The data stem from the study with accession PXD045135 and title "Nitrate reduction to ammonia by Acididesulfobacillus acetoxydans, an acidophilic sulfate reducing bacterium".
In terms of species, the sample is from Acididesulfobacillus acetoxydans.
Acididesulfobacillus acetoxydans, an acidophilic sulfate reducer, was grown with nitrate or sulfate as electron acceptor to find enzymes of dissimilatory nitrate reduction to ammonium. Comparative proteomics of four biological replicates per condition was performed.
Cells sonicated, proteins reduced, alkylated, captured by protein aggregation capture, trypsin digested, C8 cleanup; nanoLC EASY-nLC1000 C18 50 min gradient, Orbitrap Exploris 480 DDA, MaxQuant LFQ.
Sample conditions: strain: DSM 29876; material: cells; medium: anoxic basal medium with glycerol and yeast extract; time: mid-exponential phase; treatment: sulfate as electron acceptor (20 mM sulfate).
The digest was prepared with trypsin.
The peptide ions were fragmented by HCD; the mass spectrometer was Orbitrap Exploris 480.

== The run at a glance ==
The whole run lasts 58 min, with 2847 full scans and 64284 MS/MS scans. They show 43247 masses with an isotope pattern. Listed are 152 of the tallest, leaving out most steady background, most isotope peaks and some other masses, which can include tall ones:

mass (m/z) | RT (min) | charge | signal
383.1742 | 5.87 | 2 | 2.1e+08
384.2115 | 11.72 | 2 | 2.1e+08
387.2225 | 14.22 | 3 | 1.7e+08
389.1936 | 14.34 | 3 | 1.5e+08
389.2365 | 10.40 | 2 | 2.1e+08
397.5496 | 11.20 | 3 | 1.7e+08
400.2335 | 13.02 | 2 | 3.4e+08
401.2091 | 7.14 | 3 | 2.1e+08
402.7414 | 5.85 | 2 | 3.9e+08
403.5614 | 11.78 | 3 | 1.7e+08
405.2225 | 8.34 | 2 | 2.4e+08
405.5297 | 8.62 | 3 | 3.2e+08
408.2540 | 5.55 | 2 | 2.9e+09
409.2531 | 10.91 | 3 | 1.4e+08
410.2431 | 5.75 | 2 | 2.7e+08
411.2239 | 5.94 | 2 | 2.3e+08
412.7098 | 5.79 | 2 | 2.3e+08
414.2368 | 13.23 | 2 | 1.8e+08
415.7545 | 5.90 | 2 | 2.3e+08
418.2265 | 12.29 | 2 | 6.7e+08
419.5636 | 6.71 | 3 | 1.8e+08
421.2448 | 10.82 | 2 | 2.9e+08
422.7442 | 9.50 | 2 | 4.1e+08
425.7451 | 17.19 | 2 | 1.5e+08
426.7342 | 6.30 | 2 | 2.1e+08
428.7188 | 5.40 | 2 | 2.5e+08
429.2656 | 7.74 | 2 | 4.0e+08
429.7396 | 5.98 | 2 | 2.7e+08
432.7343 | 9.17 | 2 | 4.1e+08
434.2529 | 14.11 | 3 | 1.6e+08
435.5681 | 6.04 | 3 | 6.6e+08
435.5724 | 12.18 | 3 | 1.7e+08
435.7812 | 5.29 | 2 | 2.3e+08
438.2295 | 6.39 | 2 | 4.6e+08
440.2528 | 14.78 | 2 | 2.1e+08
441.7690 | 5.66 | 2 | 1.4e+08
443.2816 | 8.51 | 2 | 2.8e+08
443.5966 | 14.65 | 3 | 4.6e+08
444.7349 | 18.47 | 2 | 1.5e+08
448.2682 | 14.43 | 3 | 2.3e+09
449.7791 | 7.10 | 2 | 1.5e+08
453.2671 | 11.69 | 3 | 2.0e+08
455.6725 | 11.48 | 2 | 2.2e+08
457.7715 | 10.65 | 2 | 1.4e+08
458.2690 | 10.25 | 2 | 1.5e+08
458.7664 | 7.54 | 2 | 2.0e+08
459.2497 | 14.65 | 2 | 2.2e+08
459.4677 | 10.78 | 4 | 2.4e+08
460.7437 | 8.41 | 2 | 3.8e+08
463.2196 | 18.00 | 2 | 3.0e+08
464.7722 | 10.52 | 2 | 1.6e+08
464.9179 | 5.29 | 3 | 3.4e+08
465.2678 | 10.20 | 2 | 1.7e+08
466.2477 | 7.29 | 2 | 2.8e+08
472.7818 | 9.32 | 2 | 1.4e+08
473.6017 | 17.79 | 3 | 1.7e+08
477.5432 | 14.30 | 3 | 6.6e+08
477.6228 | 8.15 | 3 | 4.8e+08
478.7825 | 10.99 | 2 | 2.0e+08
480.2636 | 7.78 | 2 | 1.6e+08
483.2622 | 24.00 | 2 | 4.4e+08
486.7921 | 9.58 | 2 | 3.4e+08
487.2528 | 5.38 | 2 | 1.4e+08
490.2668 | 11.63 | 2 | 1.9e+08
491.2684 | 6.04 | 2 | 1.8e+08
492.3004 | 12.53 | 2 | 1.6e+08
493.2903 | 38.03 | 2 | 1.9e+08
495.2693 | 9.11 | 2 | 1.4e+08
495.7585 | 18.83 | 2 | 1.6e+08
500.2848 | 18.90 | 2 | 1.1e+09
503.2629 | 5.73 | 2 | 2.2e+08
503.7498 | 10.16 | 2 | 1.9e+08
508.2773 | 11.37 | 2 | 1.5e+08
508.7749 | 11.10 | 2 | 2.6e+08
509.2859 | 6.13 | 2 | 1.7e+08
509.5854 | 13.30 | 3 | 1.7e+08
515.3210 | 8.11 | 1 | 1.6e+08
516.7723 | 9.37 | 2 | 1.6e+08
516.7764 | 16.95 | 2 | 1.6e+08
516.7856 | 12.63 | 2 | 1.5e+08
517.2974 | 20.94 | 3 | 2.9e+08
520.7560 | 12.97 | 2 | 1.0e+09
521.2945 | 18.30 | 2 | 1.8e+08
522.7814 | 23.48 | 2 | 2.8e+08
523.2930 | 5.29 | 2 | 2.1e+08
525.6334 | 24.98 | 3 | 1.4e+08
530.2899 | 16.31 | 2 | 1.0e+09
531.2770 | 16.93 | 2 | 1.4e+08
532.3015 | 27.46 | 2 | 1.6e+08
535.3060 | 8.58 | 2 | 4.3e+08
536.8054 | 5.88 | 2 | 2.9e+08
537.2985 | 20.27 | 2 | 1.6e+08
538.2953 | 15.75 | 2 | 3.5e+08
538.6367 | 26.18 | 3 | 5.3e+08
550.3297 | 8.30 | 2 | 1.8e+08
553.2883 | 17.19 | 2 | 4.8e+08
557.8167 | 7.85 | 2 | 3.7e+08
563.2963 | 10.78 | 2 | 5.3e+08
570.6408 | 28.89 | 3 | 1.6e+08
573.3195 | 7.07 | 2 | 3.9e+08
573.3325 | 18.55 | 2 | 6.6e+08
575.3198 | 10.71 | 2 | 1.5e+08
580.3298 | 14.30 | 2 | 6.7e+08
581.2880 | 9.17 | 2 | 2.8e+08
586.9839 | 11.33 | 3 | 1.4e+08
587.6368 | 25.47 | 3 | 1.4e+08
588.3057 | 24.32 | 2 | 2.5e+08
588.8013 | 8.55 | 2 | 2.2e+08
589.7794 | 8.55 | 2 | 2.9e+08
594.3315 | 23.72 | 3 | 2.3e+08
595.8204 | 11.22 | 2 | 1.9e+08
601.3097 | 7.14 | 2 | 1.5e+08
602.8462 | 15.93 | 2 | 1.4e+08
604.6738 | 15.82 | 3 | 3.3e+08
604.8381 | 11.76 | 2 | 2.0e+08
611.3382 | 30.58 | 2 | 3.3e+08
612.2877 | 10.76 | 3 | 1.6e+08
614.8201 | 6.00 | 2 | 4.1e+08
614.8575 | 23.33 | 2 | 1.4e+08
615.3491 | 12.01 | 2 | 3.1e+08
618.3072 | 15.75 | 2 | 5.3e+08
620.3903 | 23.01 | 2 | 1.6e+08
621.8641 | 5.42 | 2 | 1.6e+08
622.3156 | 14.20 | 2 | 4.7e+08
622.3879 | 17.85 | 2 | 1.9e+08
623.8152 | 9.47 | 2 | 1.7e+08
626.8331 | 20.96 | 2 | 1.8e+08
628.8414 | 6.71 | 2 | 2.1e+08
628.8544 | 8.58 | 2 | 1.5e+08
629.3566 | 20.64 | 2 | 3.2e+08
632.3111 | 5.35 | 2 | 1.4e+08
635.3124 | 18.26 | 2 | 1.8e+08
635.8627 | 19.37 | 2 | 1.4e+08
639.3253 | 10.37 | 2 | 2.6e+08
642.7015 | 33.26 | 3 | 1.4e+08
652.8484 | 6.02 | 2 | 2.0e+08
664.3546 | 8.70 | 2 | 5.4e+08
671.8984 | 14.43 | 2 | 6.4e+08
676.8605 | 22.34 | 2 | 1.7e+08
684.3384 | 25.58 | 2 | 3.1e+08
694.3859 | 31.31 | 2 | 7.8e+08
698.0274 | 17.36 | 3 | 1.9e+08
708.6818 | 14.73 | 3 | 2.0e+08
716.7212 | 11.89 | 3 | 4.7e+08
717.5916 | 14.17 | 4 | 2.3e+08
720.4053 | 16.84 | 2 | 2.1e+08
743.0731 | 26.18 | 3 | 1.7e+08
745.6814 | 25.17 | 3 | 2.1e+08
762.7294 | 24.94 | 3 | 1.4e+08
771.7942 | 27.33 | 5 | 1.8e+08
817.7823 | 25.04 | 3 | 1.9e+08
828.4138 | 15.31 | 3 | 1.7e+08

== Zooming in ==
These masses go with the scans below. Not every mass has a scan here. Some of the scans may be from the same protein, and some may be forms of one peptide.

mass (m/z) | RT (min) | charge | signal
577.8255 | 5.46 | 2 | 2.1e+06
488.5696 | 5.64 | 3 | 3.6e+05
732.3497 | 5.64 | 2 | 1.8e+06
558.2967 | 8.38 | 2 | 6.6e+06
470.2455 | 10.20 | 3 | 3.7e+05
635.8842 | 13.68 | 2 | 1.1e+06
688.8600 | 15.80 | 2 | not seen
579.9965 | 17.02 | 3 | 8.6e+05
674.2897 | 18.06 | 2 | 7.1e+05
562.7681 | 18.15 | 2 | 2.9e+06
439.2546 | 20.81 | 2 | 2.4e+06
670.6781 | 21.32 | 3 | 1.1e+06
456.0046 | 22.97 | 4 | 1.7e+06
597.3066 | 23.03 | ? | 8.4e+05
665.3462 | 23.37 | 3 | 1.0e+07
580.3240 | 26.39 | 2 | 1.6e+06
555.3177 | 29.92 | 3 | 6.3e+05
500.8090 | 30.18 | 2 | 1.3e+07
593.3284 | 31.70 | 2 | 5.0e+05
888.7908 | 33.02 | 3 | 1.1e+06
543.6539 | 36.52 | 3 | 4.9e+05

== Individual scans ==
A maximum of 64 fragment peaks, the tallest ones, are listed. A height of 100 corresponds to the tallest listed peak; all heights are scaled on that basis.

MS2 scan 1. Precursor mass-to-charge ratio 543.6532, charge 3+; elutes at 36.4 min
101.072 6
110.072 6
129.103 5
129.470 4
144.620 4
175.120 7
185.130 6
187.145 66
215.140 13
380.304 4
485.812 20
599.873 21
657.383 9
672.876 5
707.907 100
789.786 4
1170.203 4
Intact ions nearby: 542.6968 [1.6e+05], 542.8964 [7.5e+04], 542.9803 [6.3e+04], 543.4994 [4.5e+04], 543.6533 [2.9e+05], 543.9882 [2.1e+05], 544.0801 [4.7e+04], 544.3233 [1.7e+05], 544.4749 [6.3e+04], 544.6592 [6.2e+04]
Proposed peptides:
#1 TITDLDVLNRIISR	fairly confident, 90%
Fragment ions:
175.12 → y1
187.15 → a2
215.14 → b2
485.81 → y8^2+
599.87 → y10^2+
657.38 → y11^2+
707.91 → y12^2+

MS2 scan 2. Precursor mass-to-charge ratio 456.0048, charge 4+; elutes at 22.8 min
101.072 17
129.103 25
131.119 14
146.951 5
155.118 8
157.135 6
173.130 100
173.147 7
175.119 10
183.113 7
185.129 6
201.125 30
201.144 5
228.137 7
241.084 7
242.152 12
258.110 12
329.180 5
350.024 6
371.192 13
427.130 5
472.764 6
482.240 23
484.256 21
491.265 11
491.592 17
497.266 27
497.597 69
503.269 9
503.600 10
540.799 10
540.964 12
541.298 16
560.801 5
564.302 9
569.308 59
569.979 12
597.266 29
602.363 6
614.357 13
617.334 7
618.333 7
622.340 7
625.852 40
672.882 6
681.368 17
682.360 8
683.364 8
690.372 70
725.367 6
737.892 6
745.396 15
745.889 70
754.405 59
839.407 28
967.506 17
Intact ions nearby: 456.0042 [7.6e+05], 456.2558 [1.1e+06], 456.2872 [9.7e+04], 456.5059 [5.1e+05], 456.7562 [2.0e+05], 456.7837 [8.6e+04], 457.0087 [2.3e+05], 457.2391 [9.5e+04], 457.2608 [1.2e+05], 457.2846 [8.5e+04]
Proposed peptides:
#1 LSLQELGLKNKDSYGR	confident, 99%
Fragment ions:
101.07 → immonium Q
173.13 → a2
175.12 → y1
183.11 → b2-H2O
201.13 → b2
242.15 → int. LQ
258.11 → int. QE
482.24 → y4
484.26 → y8^2+
503.27 → y13^3+
503.60 → y13^3+ 13C
540.80 → y9^2+
540.96 → y14^3+
541.30 → y14^3+ 13C
560.80 → y10-NH3^2+
569.31 → y10^2+
569.98 → y15^3+
597.27 → y5
617.33 → y11-NH3^2+
625.85 → y11^2+
681.37 → y12-H2O^2+
690.37 → y12^2+
725.37 → y6
745.40 → y13-H2O^2+
745.89 → y13-NH3^2+
754.41 → y13^2+
839.41 → y7
967.51 → y8

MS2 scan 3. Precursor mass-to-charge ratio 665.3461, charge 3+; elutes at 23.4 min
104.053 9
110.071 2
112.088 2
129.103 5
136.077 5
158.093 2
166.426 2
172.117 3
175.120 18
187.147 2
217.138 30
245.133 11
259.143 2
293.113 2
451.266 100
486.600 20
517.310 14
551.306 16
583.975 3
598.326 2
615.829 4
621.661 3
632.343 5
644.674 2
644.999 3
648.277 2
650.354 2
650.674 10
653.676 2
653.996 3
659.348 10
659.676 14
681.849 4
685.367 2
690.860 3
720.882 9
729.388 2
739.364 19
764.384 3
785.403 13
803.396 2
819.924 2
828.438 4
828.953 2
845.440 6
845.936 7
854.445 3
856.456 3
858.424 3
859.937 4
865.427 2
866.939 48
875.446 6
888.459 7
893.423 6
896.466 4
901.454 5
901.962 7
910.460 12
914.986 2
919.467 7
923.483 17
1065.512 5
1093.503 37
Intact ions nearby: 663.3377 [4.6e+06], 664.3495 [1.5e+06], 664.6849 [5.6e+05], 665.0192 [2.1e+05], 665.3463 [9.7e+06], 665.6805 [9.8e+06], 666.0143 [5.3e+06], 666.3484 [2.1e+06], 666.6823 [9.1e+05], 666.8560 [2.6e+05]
Proposed peptides:
#1 MLYEAREAELRDQLTR	confident, 99%
Fragment ions:
104.05 → immonium M
112.09 → immonium R-NH3
136.08 → immonium Y
158.09 → y1-NH3
175.12 → y1
217.14 → a2
245.13 → b2
259.14 → y2-NH3
293.11 → int. YE
451.27 → y7^2+
517.31 → y4
551.31 → y9^2+
583.98 → y14^3+
615.83 → y10^2+
632.34 → y5
659.35 → precursor-H2O^3+
659.68 → precursor-NH3^3+
681.85 → b11^2+
685.37 → y11-NH3^2+
720.88 → y12-NH3^2+
729.39 → y12^2+
739.36 → b12^2+
764.38 → b6
785.40 → y13-NH3^2+
803.40 → b13^2+
859.94 → b14^2+
865.43 → a7
866.94 → y14-NH3^2+
875.45 → y14^2+
893.42 → b7
901.45 → b15-H2O^2+
901.96 → b15-H2O^2+ 13C
910.46 → b15^2+
923.48 → y15-NH3^2+
1065.51 → a9
1093.50 → b9

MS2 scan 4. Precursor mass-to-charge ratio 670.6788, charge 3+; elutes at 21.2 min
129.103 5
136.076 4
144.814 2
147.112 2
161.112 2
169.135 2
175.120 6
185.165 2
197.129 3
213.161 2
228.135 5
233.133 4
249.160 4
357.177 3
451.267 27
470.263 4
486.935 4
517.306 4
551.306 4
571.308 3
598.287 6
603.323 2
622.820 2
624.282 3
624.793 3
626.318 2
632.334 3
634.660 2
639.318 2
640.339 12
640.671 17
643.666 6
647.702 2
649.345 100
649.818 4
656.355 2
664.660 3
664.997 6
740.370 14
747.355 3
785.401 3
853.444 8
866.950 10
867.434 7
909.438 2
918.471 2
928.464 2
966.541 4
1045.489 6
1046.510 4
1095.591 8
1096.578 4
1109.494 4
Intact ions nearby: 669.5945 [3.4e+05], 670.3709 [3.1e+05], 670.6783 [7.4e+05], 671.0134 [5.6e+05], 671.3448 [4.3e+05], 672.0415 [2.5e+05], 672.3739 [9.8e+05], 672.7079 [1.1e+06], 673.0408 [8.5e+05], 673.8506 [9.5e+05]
Compared with scan 3, the neutral mass is about 16.00 Da heavier. The peaks in common include scan 3's y1, y4, y5, y7^2+ and y9^2+. Shifted by that mass, divided by the ion's charge: that scan's b9 to 1109.49, b12^2+ to 747.36.
Proposed peptides:
#1 M[Oxidation]LYEAREAELRDQLTR	fairly confident, 90%
Fragment ions:
136.08 → immonium Y
175.12 → y1
197.13 → b2-CH4SO
233.13 → a2
357.18 → int. DQL
451.27 → y7^2+
517.31 → y4
551.31 → y9^2+
624.28 → b5
632.33 → y5
649.35 → precursor-CH4SO^3+
664.66 → precursor-H2O^3+
665.00 → precursor-NH3^3+
747.36 → b12^2+
785.40 → y13-NH3^2+
866.95 → y14-NH3^2+
909.44 → b15-H2O^2+
1109.49 → b9

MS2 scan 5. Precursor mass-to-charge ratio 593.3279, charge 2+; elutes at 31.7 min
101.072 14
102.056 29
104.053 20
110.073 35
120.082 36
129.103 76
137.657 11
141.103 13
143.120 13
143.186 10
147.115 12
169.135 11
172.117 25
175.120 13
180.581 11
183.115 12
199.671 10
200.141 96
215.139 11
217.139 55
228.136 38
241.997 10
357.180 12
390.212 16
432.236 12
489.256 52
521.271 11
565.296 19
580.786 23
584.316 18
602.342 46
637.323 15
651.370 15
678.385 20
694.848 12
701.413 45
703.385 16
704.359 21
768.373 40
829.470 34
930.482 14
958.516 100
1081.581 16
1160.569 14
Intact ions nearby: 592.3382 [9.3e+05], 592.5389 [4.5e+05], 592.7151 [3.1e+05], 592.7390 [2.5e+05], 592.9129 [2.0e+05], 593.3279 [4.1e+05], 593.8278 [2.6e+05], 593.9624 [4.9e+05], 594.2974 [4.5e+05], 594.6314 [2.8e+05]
Proposed peptides:
#1 NIEQVIGWAR	confident, 99%
Fragment ions:
101.07 → immonium Q
102.06 → immonium E
175.12 → y1
200.14 → a2
228.14 → b2
357.18 → b3
432.24 → y3
489.26 → y4
584.32 → precursor-H2O^2+
602.34 → y5
701.41 → y6
829.47 → y7
958.52 → y8

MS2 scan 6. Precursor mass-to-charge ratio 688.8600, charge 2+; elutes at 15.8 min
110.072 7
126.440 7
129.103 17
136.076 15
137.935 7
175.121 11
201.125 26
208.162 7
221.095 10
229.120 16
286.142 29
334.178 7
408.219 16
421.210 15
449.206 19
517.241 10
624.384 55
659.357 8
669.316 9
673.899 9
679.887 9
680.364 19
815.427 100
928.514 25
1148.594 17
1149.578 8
Proposed peptides:
#1 DIGYLPGEKEQK	fairly confident, 90%
Fragment ions:
129.10 → y1-H2O
136.08 → immonium Y
201.13 → a2
221.10 → int. GY
229.12 → b2
286.14 → b3
334.18 → int. IGY
408.22 → y7^2+
421.21 → a4
449.21 → b4
815.43 → y7
928.51 → y8
1148.59 → y10

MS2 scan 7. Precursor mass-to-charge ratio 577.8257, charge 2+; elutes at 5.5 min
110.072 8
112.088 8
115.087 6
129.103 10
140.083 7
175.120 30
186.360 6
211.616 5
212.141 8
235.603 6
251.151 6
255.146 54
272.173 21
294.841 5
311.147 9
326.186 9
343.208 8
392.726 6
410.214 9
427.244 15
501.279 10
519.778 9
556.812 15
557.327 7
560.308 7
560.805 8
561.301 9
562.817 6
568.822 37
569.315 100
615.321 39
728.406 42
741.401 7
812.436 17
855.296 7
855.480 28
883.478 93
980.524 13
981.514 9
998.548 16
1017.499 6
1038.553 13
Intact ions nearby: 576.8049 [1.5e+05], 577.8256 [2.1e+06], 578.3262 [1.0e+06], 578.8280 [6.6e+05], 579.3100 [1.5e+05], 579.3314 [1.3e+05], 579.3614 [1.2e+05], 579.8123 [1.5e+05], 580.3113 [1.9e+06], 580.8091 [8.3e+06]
Proposed peptides:
#1 VGNRINSAAPR	confident, 99%
Fragment ions:
112.09 → immonium R-NH3
129.10 → a2
175.12 → y1
255.15 → y2-NH3
272.17 → y2
326.19 → y3-NH3
343.21 → y3
410.21 → b4-NH3
427.24 → b4
501.28 → y5
519.78 → y10-NH3^2+
568.82 → precursor-H2O^2+
569.32 → precursor-NH3^2+
615.32 → y6
728.41 → y7
741.40 → b7
812.44 → b8
855.48 → a9
883.48 → b9
980.52 → b10
981.51 → y9-NH3
998.55 → y9
1038.55 → y10-NH3

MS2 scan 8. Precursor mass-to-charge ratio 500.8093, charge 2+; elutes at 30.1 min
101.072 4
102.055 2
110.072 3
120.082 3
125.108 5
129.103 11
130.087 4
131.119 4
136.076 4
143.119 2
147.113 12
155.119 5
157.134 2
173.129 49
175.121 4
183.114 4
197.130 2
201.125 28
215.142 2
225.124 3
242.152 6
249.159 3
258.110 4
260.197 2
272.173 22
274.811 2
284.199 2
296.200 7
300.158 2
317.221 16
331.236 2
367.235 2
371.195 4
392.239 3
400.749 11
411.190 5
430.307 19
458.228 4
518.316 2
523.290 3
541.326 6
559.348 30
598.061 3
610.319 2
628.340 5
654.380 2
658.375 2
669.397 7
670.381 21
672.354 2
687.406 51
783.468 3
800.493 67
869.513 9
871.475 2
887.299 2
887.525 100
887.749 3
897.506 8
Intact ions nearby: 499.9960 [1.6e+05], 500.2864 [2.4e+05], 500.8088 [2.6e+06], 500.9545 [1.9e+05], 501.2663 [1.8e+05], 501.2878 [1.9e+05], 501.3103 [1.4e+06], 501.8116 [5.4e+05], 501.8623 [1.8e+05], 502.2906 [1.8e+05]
Proposed peptides:
#1 LSLQELGLK	confident, 99%
Fragment ions:
101.07 → immonium Q
102.06 → immonium E
129.10 → y1-H2O
130.09 → y1-NH3
147.11 → y1
173.13 → a2
183.11 → b2-H2O
201.13 → b2
242.15 → int. LQ
258.11 → int. QE
260.20 → y2
284.20 → int. LGL
296.20 → b3-H2O
300.16 → int. ELG
317.22 → y3
371.20 → int. LQE
392.24 → y7-NH3^2+
400.75 → y7^2+
430.31 → y4
458.23 → int. SLQE
559.35 → y5
669.40 → y6-H2O
670.38 → y6-NH3
687.41 → y6
783.47 → y7-NH3
800.49 → y7
869.51 → y8-H2O
887.53 → y8

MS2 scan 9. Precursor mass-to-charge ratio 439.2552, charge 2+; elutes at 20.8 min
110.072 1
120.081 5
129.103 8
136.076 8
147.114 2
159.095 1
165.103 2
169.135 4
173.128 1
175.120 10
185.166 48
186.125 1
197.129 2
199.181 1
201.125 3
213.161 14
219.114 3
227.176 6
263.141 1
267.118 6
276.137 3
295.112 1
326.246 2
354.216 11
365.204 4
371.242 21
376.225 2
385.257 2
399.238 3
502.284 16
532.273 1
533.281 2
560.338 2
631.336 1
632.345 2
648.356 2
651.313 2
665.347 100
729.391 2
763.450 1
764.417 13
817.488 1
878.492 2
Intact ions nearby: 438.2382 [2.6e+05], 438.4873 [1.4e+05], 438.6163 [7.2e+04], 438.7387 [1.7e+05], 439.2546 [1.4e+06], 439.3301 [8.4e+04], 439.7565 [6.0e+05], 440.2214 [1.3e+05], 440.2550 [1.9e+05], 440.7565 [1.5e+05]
Proposed peptides:
#1 LVYMPVR	confident, 99%
Fragment ions:
136.08 → immonium Y
169.14 → int. PV-CO
175.12 → y1
185.17 → a2
197.13 → int. PV
213.16 → b2
263.14 → int. VY
267.12 → int. YM-CO
295.11 → int. YM
354.22 → y3-NH3
371.24 → y3
376.23 → b3
502.28 → y4
665.35 → y5
764.42 → y6

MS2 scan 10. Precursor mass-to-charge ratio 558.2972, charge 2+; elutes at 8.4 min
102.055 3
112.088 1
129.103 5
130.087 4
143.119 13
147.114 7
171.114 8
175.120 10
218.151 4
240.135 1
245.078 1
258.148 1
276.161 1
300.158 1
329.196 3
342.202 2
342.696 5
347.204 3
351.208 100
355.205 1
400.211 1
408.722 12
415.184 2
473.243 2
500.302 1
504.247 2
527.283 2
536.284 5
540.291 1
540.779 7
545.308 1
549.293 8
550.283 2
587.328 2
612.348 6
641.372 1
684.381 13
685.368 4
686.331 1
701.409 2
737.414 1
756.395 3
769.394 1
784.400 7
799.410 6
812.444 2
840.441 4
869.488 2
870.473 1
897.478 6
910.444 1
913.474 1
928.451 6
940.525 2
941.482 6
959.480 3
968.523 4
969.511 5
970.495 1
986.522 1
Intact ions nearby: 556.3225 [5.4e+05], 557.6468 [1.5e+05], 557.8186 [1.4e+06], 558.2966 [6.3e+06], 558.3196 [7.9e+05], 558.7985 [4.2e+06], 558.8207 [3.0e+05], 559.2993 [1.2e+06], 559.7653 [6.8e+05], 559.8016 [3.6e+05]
Proposed peptides:
#1 GLEDPTRATR	confident, 99%
Fragment ions:
102.06 → immonium E
112.09 → immonium R-NH3
143.12 → a2
171.11 → b2
175.12 → y1
245.08 → int. ED
300.16 → b3
329.20 → y3-H2O
342.20 → y6-H2O^2+
342.70 → y6-NH3^2+
347.20 → y3
351.21 → y6^2+
400.21 → y7-NH3^2+
408.72 → y7^2+
415.18 → b4
473.24 → y8^2+
549.29 → precursor-H2O^2+
587.33 → y5-NH3
684.38 → y6-NH3
701.41 → y6
769.39 → b7
799.41 → y7-NH3
913.47 → a9
928.45 → y8-NH3
941.48 → b9

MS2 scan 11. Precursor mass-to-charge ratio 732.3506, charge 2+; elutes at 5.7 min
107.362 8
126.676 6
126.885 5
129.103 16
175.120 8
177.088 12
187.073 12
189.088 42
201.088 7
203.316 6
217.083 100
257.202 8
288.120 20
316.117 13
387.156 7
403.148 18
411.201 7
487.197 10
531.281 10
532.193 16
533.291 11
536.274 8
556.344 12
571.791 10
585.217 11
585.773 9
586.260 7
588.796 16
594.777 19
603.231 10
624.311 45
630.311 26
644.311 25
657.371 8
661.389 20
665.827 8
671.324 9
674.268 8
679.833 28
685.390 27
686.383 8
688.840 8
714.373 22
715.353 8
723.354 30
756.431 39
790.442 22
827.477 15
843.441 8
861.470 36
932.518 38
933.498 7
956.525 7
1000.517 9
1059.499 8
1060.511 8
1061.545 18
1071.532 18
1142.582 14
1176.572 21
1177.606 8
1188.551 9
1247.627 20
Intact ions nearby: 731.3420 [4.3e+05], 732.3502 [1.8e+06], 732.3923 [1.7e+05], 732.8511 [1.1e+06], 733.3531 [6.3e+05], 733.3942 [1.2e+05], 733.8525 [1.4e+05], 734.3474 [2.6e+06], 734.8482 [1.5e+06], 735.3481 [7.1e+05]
Proposed peptides:
#1 SEADEAAEKKEVAS	confident, 99%
Fragment ions:
177.09 → y2
187.07 → int. AD
189.09 → a2
201.09 → int. EA
217.08 → b2
288.12 → b3
316.12 → int. EAD
387.16 → int. ADEA
403.15 → b4
531.28 → y10^2+
532.19 → b5
533.29 → y5
585.22 → b6-H2O
585.77 → b11-H2O^2+
586.26 → b11-NH3^2+
588.80 → y11^2+
594.78 → b11^2+
603.23 → b6
624.31 → y12^2+
644.31 → b12^2+
661.39 → y6
671.32 → b13-NH3^2+
674.27 → b7
679.83 → b13^2+
688.84 → y13^2+
723.35 → precursor-H2O^2+
790.44 → y7
861.47 → y8
932.52 → y9
1059.50 → b10
1060.51 → b10 13C
1061.55 → y10
1176.57 → y11
1188.55 → b11
1247.63 → y12

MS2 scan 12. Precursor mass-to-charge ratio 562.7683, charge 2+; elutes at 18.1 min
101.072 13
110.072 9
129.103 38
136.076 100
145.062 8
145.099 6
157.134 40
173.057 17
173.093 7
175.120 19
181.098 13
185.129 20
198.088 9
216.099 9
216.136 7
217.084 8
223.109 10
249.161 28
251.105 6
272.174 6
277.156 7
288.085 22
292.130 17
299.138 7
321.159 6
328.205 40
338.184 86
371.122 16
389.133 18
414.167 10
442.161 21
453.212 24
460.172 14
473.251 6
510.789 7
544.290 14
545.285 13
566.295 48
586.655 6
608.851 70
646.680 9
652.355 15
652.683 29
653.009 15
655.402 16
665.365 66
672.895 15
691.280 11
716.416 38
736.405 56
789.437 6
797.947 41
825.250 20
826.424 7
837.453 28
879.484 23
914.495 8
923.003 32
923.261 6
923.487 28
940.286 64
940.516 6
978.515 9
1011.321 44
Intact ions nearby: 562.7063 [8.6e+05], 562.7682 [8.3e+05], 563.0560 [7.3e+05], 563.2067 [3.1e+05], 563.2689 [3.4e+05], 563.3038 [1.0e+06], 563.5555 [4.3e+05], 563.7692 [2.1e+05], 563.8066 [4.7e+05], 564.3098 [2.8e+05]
Proposed peptides:
#1 DGDTAVIDYR	confident, 99%
Fragment ions:
136.08 → immonium Y
145.06 → a2
173.06 → b2
175.12 → y1
288.09 → b3
321.16 → y2-NH3
338.18 → y2
371.12 → b4-H2O
389.13 → b4
442.16 → b5-H2O
453.21 → y3
460.17 → b5
566.30 → y4
665.37 → y5
736.41 → y6
837.45 → y7

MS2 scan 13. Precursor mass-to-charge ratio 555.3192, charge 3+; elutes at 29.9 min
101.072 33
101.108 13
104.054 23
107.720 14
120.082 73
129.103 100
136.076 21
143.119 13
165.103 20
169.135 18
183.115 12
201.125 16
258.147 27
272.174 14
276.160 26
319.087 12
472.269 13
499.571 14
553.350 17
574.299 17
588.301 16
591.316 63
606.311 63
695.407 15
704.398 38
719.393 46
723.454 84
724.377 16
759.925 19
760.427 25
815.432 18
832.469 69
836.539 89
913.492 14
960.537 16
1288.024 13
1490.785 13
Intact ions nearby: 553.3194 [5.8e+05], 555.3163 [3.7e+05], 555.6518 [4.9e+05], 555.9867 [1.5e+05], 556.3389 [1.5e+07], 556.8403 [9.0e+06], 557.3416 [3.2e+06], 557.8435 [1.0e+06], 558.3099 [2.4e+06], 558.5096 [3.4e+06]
Proposed peptides:
#1 KAYDLLQIISKDEK	fairly confident, 90%
Fragment ions:
101.07 → immonium Q
101.11 → a1
129.10 → y1-H2O
136.08 → immonium Y
183.12 → b2-NH3
201.13 → int. IS
258.15 → y2-H2O
276.16 → y2
588.30 → y5-H2O
591.32 → b5
606.31 → y5
704.40 → b6
719.39 → y6
815.43 → b7-NH3
832.47 → b7
960.54 → y8

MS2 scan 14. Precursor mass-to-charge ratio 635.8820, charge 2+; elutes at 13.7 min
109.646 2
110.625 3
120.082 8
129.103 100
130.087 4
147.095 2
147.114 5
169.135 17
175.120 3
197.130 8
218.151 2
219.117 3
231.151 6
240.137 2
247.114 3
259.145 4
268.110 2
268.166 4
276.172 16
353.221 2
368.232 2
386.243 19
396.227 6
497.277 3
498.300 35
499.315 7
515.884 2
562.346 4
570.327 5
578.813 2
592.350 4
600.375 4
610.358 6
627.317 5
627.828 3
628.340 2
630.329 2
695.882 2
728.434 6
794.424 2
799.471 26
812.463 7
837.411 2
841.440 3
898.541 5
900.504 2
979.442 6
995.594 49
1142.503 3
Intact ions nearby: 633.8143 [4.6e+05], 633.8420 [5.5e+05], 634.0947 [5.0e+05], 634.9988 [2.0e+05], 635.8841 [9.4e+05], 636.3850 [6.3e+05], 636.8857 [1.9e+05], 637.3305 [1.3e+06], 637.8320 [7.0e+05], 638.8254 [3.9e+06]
Proposed peptides:
#1 FKPVAQTLPAAK	confident, 99%
Fragment ions:
120.08 → immonium F
129.10 → y1-H2O
130.09 → y1-NH3
147.11 → y1
169.14 → int. PV-CO
197.13 → int. PV
218.15 → y2
240.14 → int. PAA
259.15 → b2-NH3
268.17 → int. PVA
276.17 → b2
353.22 → int. LPAA
368.23 → y4-H2O
386.24 → y4
396.23 → int. PVAQ
497.28 → int. PVAQT
498.30 → y10^2+
562.35 → y11^2+
600.38 → y6
610.36 → int. PVAQTL
728.43 → y7
799.47 → y8
898.54 → y9
995.59 → y10

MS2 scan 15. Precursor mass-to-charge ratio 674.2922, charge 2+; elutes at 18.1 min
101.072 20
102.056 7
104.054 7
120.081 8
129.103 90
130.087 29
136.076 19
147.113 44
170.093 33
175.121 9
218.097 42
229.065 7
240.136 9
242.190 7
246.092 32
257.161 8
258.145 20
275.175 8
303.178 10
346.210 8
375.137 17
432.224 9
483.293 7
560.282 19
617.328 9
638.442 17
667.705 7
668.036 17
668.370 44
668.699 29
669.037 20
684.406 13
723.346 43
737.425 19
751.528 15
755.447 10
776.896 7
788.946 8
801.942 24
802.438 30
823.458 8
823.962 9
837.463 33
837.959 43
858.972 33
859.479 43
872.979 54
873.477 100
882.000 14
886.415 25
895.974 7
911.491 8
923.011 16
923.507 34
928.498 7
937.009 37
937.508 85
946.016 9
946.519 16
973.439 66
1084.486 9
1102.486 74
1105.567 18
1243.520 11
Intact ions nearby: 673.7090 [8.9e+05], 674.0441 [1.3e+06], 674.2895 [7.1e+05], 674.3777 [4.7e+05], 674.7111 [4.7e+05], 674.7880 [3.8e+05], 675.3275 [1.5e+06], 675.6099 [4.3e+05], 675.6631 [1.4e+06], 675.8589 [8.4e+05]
Proposed peptides:
#1 NMESYYQEAGR	confident, 99%
Fragment ions:
101.07 → immonium Q
102.06 → immonium E
104.05 → immonium M
136.08 → immonium Y
175.12 → y1
218.10 → a2
229.07 → b2-NH3
246.09 → b2
303.18 → y3
375.14 → b3
432.22 → y4
560.28 → y5
723.35 → y6
886.42 → y7
973.44 → y8
1084.49 → y9-H2O
1102.49 → y9

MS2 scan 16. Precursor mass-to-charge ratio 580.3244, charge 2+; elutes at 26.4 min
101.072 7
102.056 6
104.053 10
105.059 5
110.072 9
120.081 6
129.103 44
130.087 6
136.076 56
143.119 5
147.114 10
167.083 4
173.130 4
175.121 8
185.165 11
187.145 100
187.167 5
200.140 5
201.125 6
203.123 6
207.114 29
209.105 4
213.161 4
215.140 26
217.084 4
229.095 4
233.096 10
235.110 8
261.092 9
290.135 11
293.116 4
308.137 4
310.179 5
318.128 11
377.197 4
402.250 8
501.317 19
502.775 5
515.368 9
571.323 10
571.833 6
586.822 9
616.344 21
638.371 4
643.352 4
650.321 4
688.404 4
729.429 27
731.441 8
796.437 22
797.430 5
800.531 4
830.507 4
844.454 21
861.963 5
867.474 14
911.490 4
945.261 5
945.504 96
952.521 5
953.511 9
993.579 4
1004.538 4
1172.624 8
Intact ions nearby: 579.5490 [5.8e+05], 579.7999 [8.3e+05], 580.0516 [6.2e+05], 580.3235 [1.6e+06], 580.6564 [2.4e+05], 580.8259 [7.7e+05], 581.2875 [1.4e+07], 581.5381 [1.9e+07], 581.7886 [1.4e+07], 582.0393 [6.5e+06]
Proposed peptides:
#1 TITDLDVLNR	confident, 99%
Fragment ions:
175.12 → y1
185.17 → int. VL-CO
187.15 → a2
213.16 → int. VL
215.14 → b2
217.08 → int. TD
402.25 → y3
501.32 → y4
571.32 → precursor-H2O^2+
616.34 → y5
729.43 → y6
844.45 → y7
945.50 → y8
Probable second peptide in the scan: MWVNDYNNLPAHAPFGGYKK [z=4] - y1 147.11, b2 318.13, y7 796.44, y8 867.47, y9 1004.54, y11 1172.62

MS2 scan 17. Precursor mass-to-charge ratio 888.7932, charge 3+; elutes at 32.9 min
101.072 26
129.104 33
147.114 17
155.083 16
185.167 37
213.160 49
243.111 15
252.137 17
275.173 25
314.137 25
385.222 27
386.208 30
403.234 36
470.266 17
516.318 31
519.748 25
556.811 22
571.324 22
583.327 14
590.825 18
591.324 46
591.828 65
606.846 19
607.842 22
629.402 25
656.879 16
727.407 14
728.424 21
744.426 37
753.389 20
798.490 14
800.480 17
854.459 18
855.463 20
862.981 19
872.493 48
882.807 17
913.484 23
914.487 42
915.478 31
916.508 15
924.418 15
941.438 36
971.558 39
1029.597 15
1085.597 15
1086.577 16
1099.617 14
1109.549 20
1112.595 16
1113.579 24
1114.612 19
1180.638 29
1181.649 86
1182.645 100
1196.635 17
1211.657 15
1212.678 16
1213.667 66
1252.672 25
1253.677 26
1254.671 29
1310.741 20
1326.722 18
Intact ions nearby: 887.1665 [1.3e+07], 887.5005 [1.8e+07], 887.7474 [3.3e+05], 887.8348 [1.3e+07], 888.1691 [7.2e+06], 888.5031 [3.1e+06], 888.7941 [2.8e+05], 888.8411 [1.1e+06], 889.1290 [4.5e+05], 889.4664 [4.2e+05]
Proposed peptides:
#1 VIVDNGNNDPATQLNQVQDLIQQK	confident, 99%
Fragment ions:
101.07 → immonium Q
129.10 → y1-H2O
147.11 → y1
185.17 → a2
213.16 → b2
275.17 → y2
385.22 → y3-H2O
386.21 → y3-NH3
403.23 → y3
470.27 → int. QDLI
516.32 → y4
629.40 → y5
727.41 → y6-NH3
744.43 → y6
855.46 → y7-NH3
872.49 → y7
924.42 → b9-NH3
941.44 → b9
971.56 → y8
1099.62 → y9
1196.64 → y10-NH3
1213.67 → y10

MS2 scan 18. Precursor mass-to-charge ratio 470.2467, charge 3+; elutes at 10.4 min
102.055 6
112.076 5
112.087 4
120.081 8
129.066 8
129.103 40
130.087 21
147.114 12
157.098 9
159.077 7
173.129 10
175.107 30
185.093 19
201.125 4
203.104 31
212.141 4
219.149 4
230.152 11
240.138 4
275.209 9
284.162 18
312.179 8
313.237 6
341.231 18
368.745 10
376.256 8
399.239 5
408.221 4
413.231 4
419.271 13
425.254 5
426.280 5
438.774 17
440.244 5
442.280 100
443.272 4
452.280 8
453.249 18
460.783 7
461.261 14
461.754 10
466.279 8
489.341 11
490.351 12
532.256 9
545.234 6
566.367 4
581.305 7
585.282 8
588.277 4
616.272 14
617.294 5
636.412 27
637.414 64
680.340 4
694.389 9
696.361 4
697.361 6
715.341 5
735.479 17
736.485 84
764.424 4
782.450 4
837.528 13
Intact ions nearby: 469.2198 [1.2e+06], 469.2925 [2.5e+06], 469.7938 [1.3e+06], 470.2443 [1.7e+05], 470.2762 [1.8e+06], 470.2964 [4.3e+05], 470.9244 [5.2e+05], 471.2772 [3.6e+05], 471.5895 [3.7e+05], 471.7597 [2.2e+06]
Proposed peptides:
#1 RDGDTAVIDYRK	fairly confident, 90%
Fragment ions:
112.09 → immonium R-NH3
129.10 → y1-H2O
130.09 → y1-NH3
147.11 → y1
466.28 → y3
545.23 → b5
581.31 → y4
588.28 → a6
616.27 → b6
694.39 → y5
715.34 → b7
Probable second peptide in the scan: TTVFLTKK [z=2] - b2 203.10, y2 275.21, y3 376.26, y4 489.34, y5 636.41, y6 735.48

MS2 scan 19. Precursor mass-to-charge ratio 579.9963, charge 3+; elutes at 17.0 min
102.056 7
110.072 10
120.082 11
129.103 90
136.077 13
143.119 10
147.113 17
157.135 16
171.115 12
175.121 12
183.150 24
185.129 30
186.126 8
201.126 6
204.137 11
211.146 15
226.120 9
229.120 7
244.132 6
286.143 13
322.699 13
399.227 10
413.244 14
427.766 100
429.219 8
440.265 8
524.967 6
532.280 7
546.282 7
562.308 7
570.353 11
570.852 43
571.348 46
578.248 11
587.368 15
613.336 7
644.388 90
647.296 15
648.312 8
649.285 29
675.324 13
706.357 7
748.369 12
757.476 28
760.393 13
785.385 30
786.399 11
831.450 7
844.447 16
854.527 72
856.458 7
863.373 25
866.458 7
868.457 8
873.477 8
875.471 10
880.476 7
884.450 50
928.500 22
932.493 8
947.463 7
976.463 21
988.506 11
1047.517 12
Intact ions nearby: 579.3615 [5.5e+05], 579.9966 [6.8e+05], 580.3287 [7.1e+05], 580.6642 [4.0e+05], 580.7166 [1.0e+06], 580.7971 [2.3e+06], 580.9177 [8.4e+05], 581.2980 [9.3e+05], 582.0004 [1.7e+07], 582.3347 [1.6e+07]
Proposed peptides:
#1 DKGQLADGVPLGGGGKLR	fairly confident, 90%
Fragment ions:
175.12 → y1
226.12 → b2-H2O
244.13 → b2
322.70 → y7^2+
427.77 → y9^2+
429.22 → b4
587.37 → y6
613.34 → b6
644.39 → y7
757.48 → y8
785.39 → b8
854.53 → y9
856.46 → a9
884.45 → b9
Probable second peptide in the scan: VADLIDANAEK [z=2] - y1 147.11, b2 171.12, b3 286.14, b4 399.23, y5 532.28, y7 760.39, y8 873.48, y9 988.51

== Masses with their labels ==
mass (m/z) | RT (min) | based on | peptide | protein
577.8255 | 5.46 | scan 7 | VGNRINSAAPR | CaiB/baiF CoA-transferase protein C7orf10 homolog (A0A8S0WFQ5)
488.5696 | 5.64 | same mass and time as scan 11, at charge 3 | SEADEAAEKKEVAS | ABC transporter (A0A8S0W657)
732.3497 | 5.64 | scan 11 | SEADEAAEKKEVAS | ABC transporter (A0A8S0W657)
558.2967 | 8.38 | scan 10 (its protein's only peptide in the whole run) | GLEDPTRATR | DsrE protein (A0A8S0VXC0) (rests on one peptide)
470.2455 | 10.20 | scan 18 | RDGDTAVIDYRK | gltX
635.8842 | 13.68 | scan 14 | FKPVAQTLPAAK | Stage III sporulation protein AG (A0A8S0WPS5)
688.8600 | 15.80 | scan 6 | DIGYLPGEKEQK | PIN domain protein (A0A8S0WWM7)
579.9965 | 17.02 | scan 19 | DKGQLADGVPLGGGGKLR | PIN domain protein (A0A8S0WWM7)
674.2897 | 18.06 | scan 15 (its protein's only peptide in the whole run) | NMESYYQEAGR | DNA helicase RecQ (A0A8S0Y2C7) (rests on one peptide)
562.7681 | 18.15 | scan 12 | DGDTAVIDYR | gltX
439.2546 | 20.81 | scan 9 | LVYMPVR | gltX
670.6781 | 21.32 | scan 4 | M[Oxidation]LYEAREAELRDQLTR | PD-(D/E)XK nuclease family transposase (A0A8S0X265)
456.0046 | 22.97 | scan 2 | LSLQELGLKNKDSYGR | Stage III sporulation protein AG (A0A8S0WPS5)
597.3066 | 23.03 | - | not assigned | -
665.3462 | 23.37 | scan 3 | MLYEAREAELRDQLTR | PD-(D/E)XK nuclease family transposase (A0A8S0X265)
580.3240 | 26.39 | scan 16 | TITDLDVLNR | PD-(D/E)XK nuclease family transposase (A0A8S0X265)
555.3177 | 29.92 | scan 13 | KAYDLLQIISKDEK | PD-(D/E)XK nuclease family transposase (A0A8S0X265)
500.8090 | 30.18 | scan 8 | LSLQELGLK | Stage III sporulation protein AG (A0A8S0WPS5)
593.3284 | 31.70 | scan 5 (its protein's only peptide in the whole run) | NIEQVIGWAR | PF07287 protein (A0A8S0Y4W7) (rests on one peptide)
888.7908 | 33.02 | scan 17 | VIVDNGNNDPATQLNQVQDLIQQK | D-ribose-binding protein (A0A8S0X6Z2)
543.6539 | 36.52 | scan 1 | TITDLDVLNRIISR | PD-(D/E)XK nuclease family transposase (A0A8S0X265)

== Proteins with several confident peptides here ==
- Scans 1, 3, 4, 13 and 16: 4 peptides of PD-(D/E)XK nuclease family transposase (DEACI_2145, A0A8S0X265). These scans cover residues 226-239, 242-257 and 310-323 of its 344 residues.
- Scans 2, 8 and 14: 3 peptides of Stage III sporulation protein AG (DEACI_2498, A0A8S0WPS5). These scans cover residues 9-24 and 118-129 of its 269 residues.
- Scans 6 and 19: 2 peptides of PIN domain protein (DEACI_1044, A0A8S0WWM7). These scans cover residues 63-80 and 286-297 of its 444 residues.
- Scans 9, 12 and 18: 3 peptides of Glutamate--tRNA ligase (gltX, A0A8S0W6P9). These scans cover residues 254-265 and 444-450 of its 490 residues.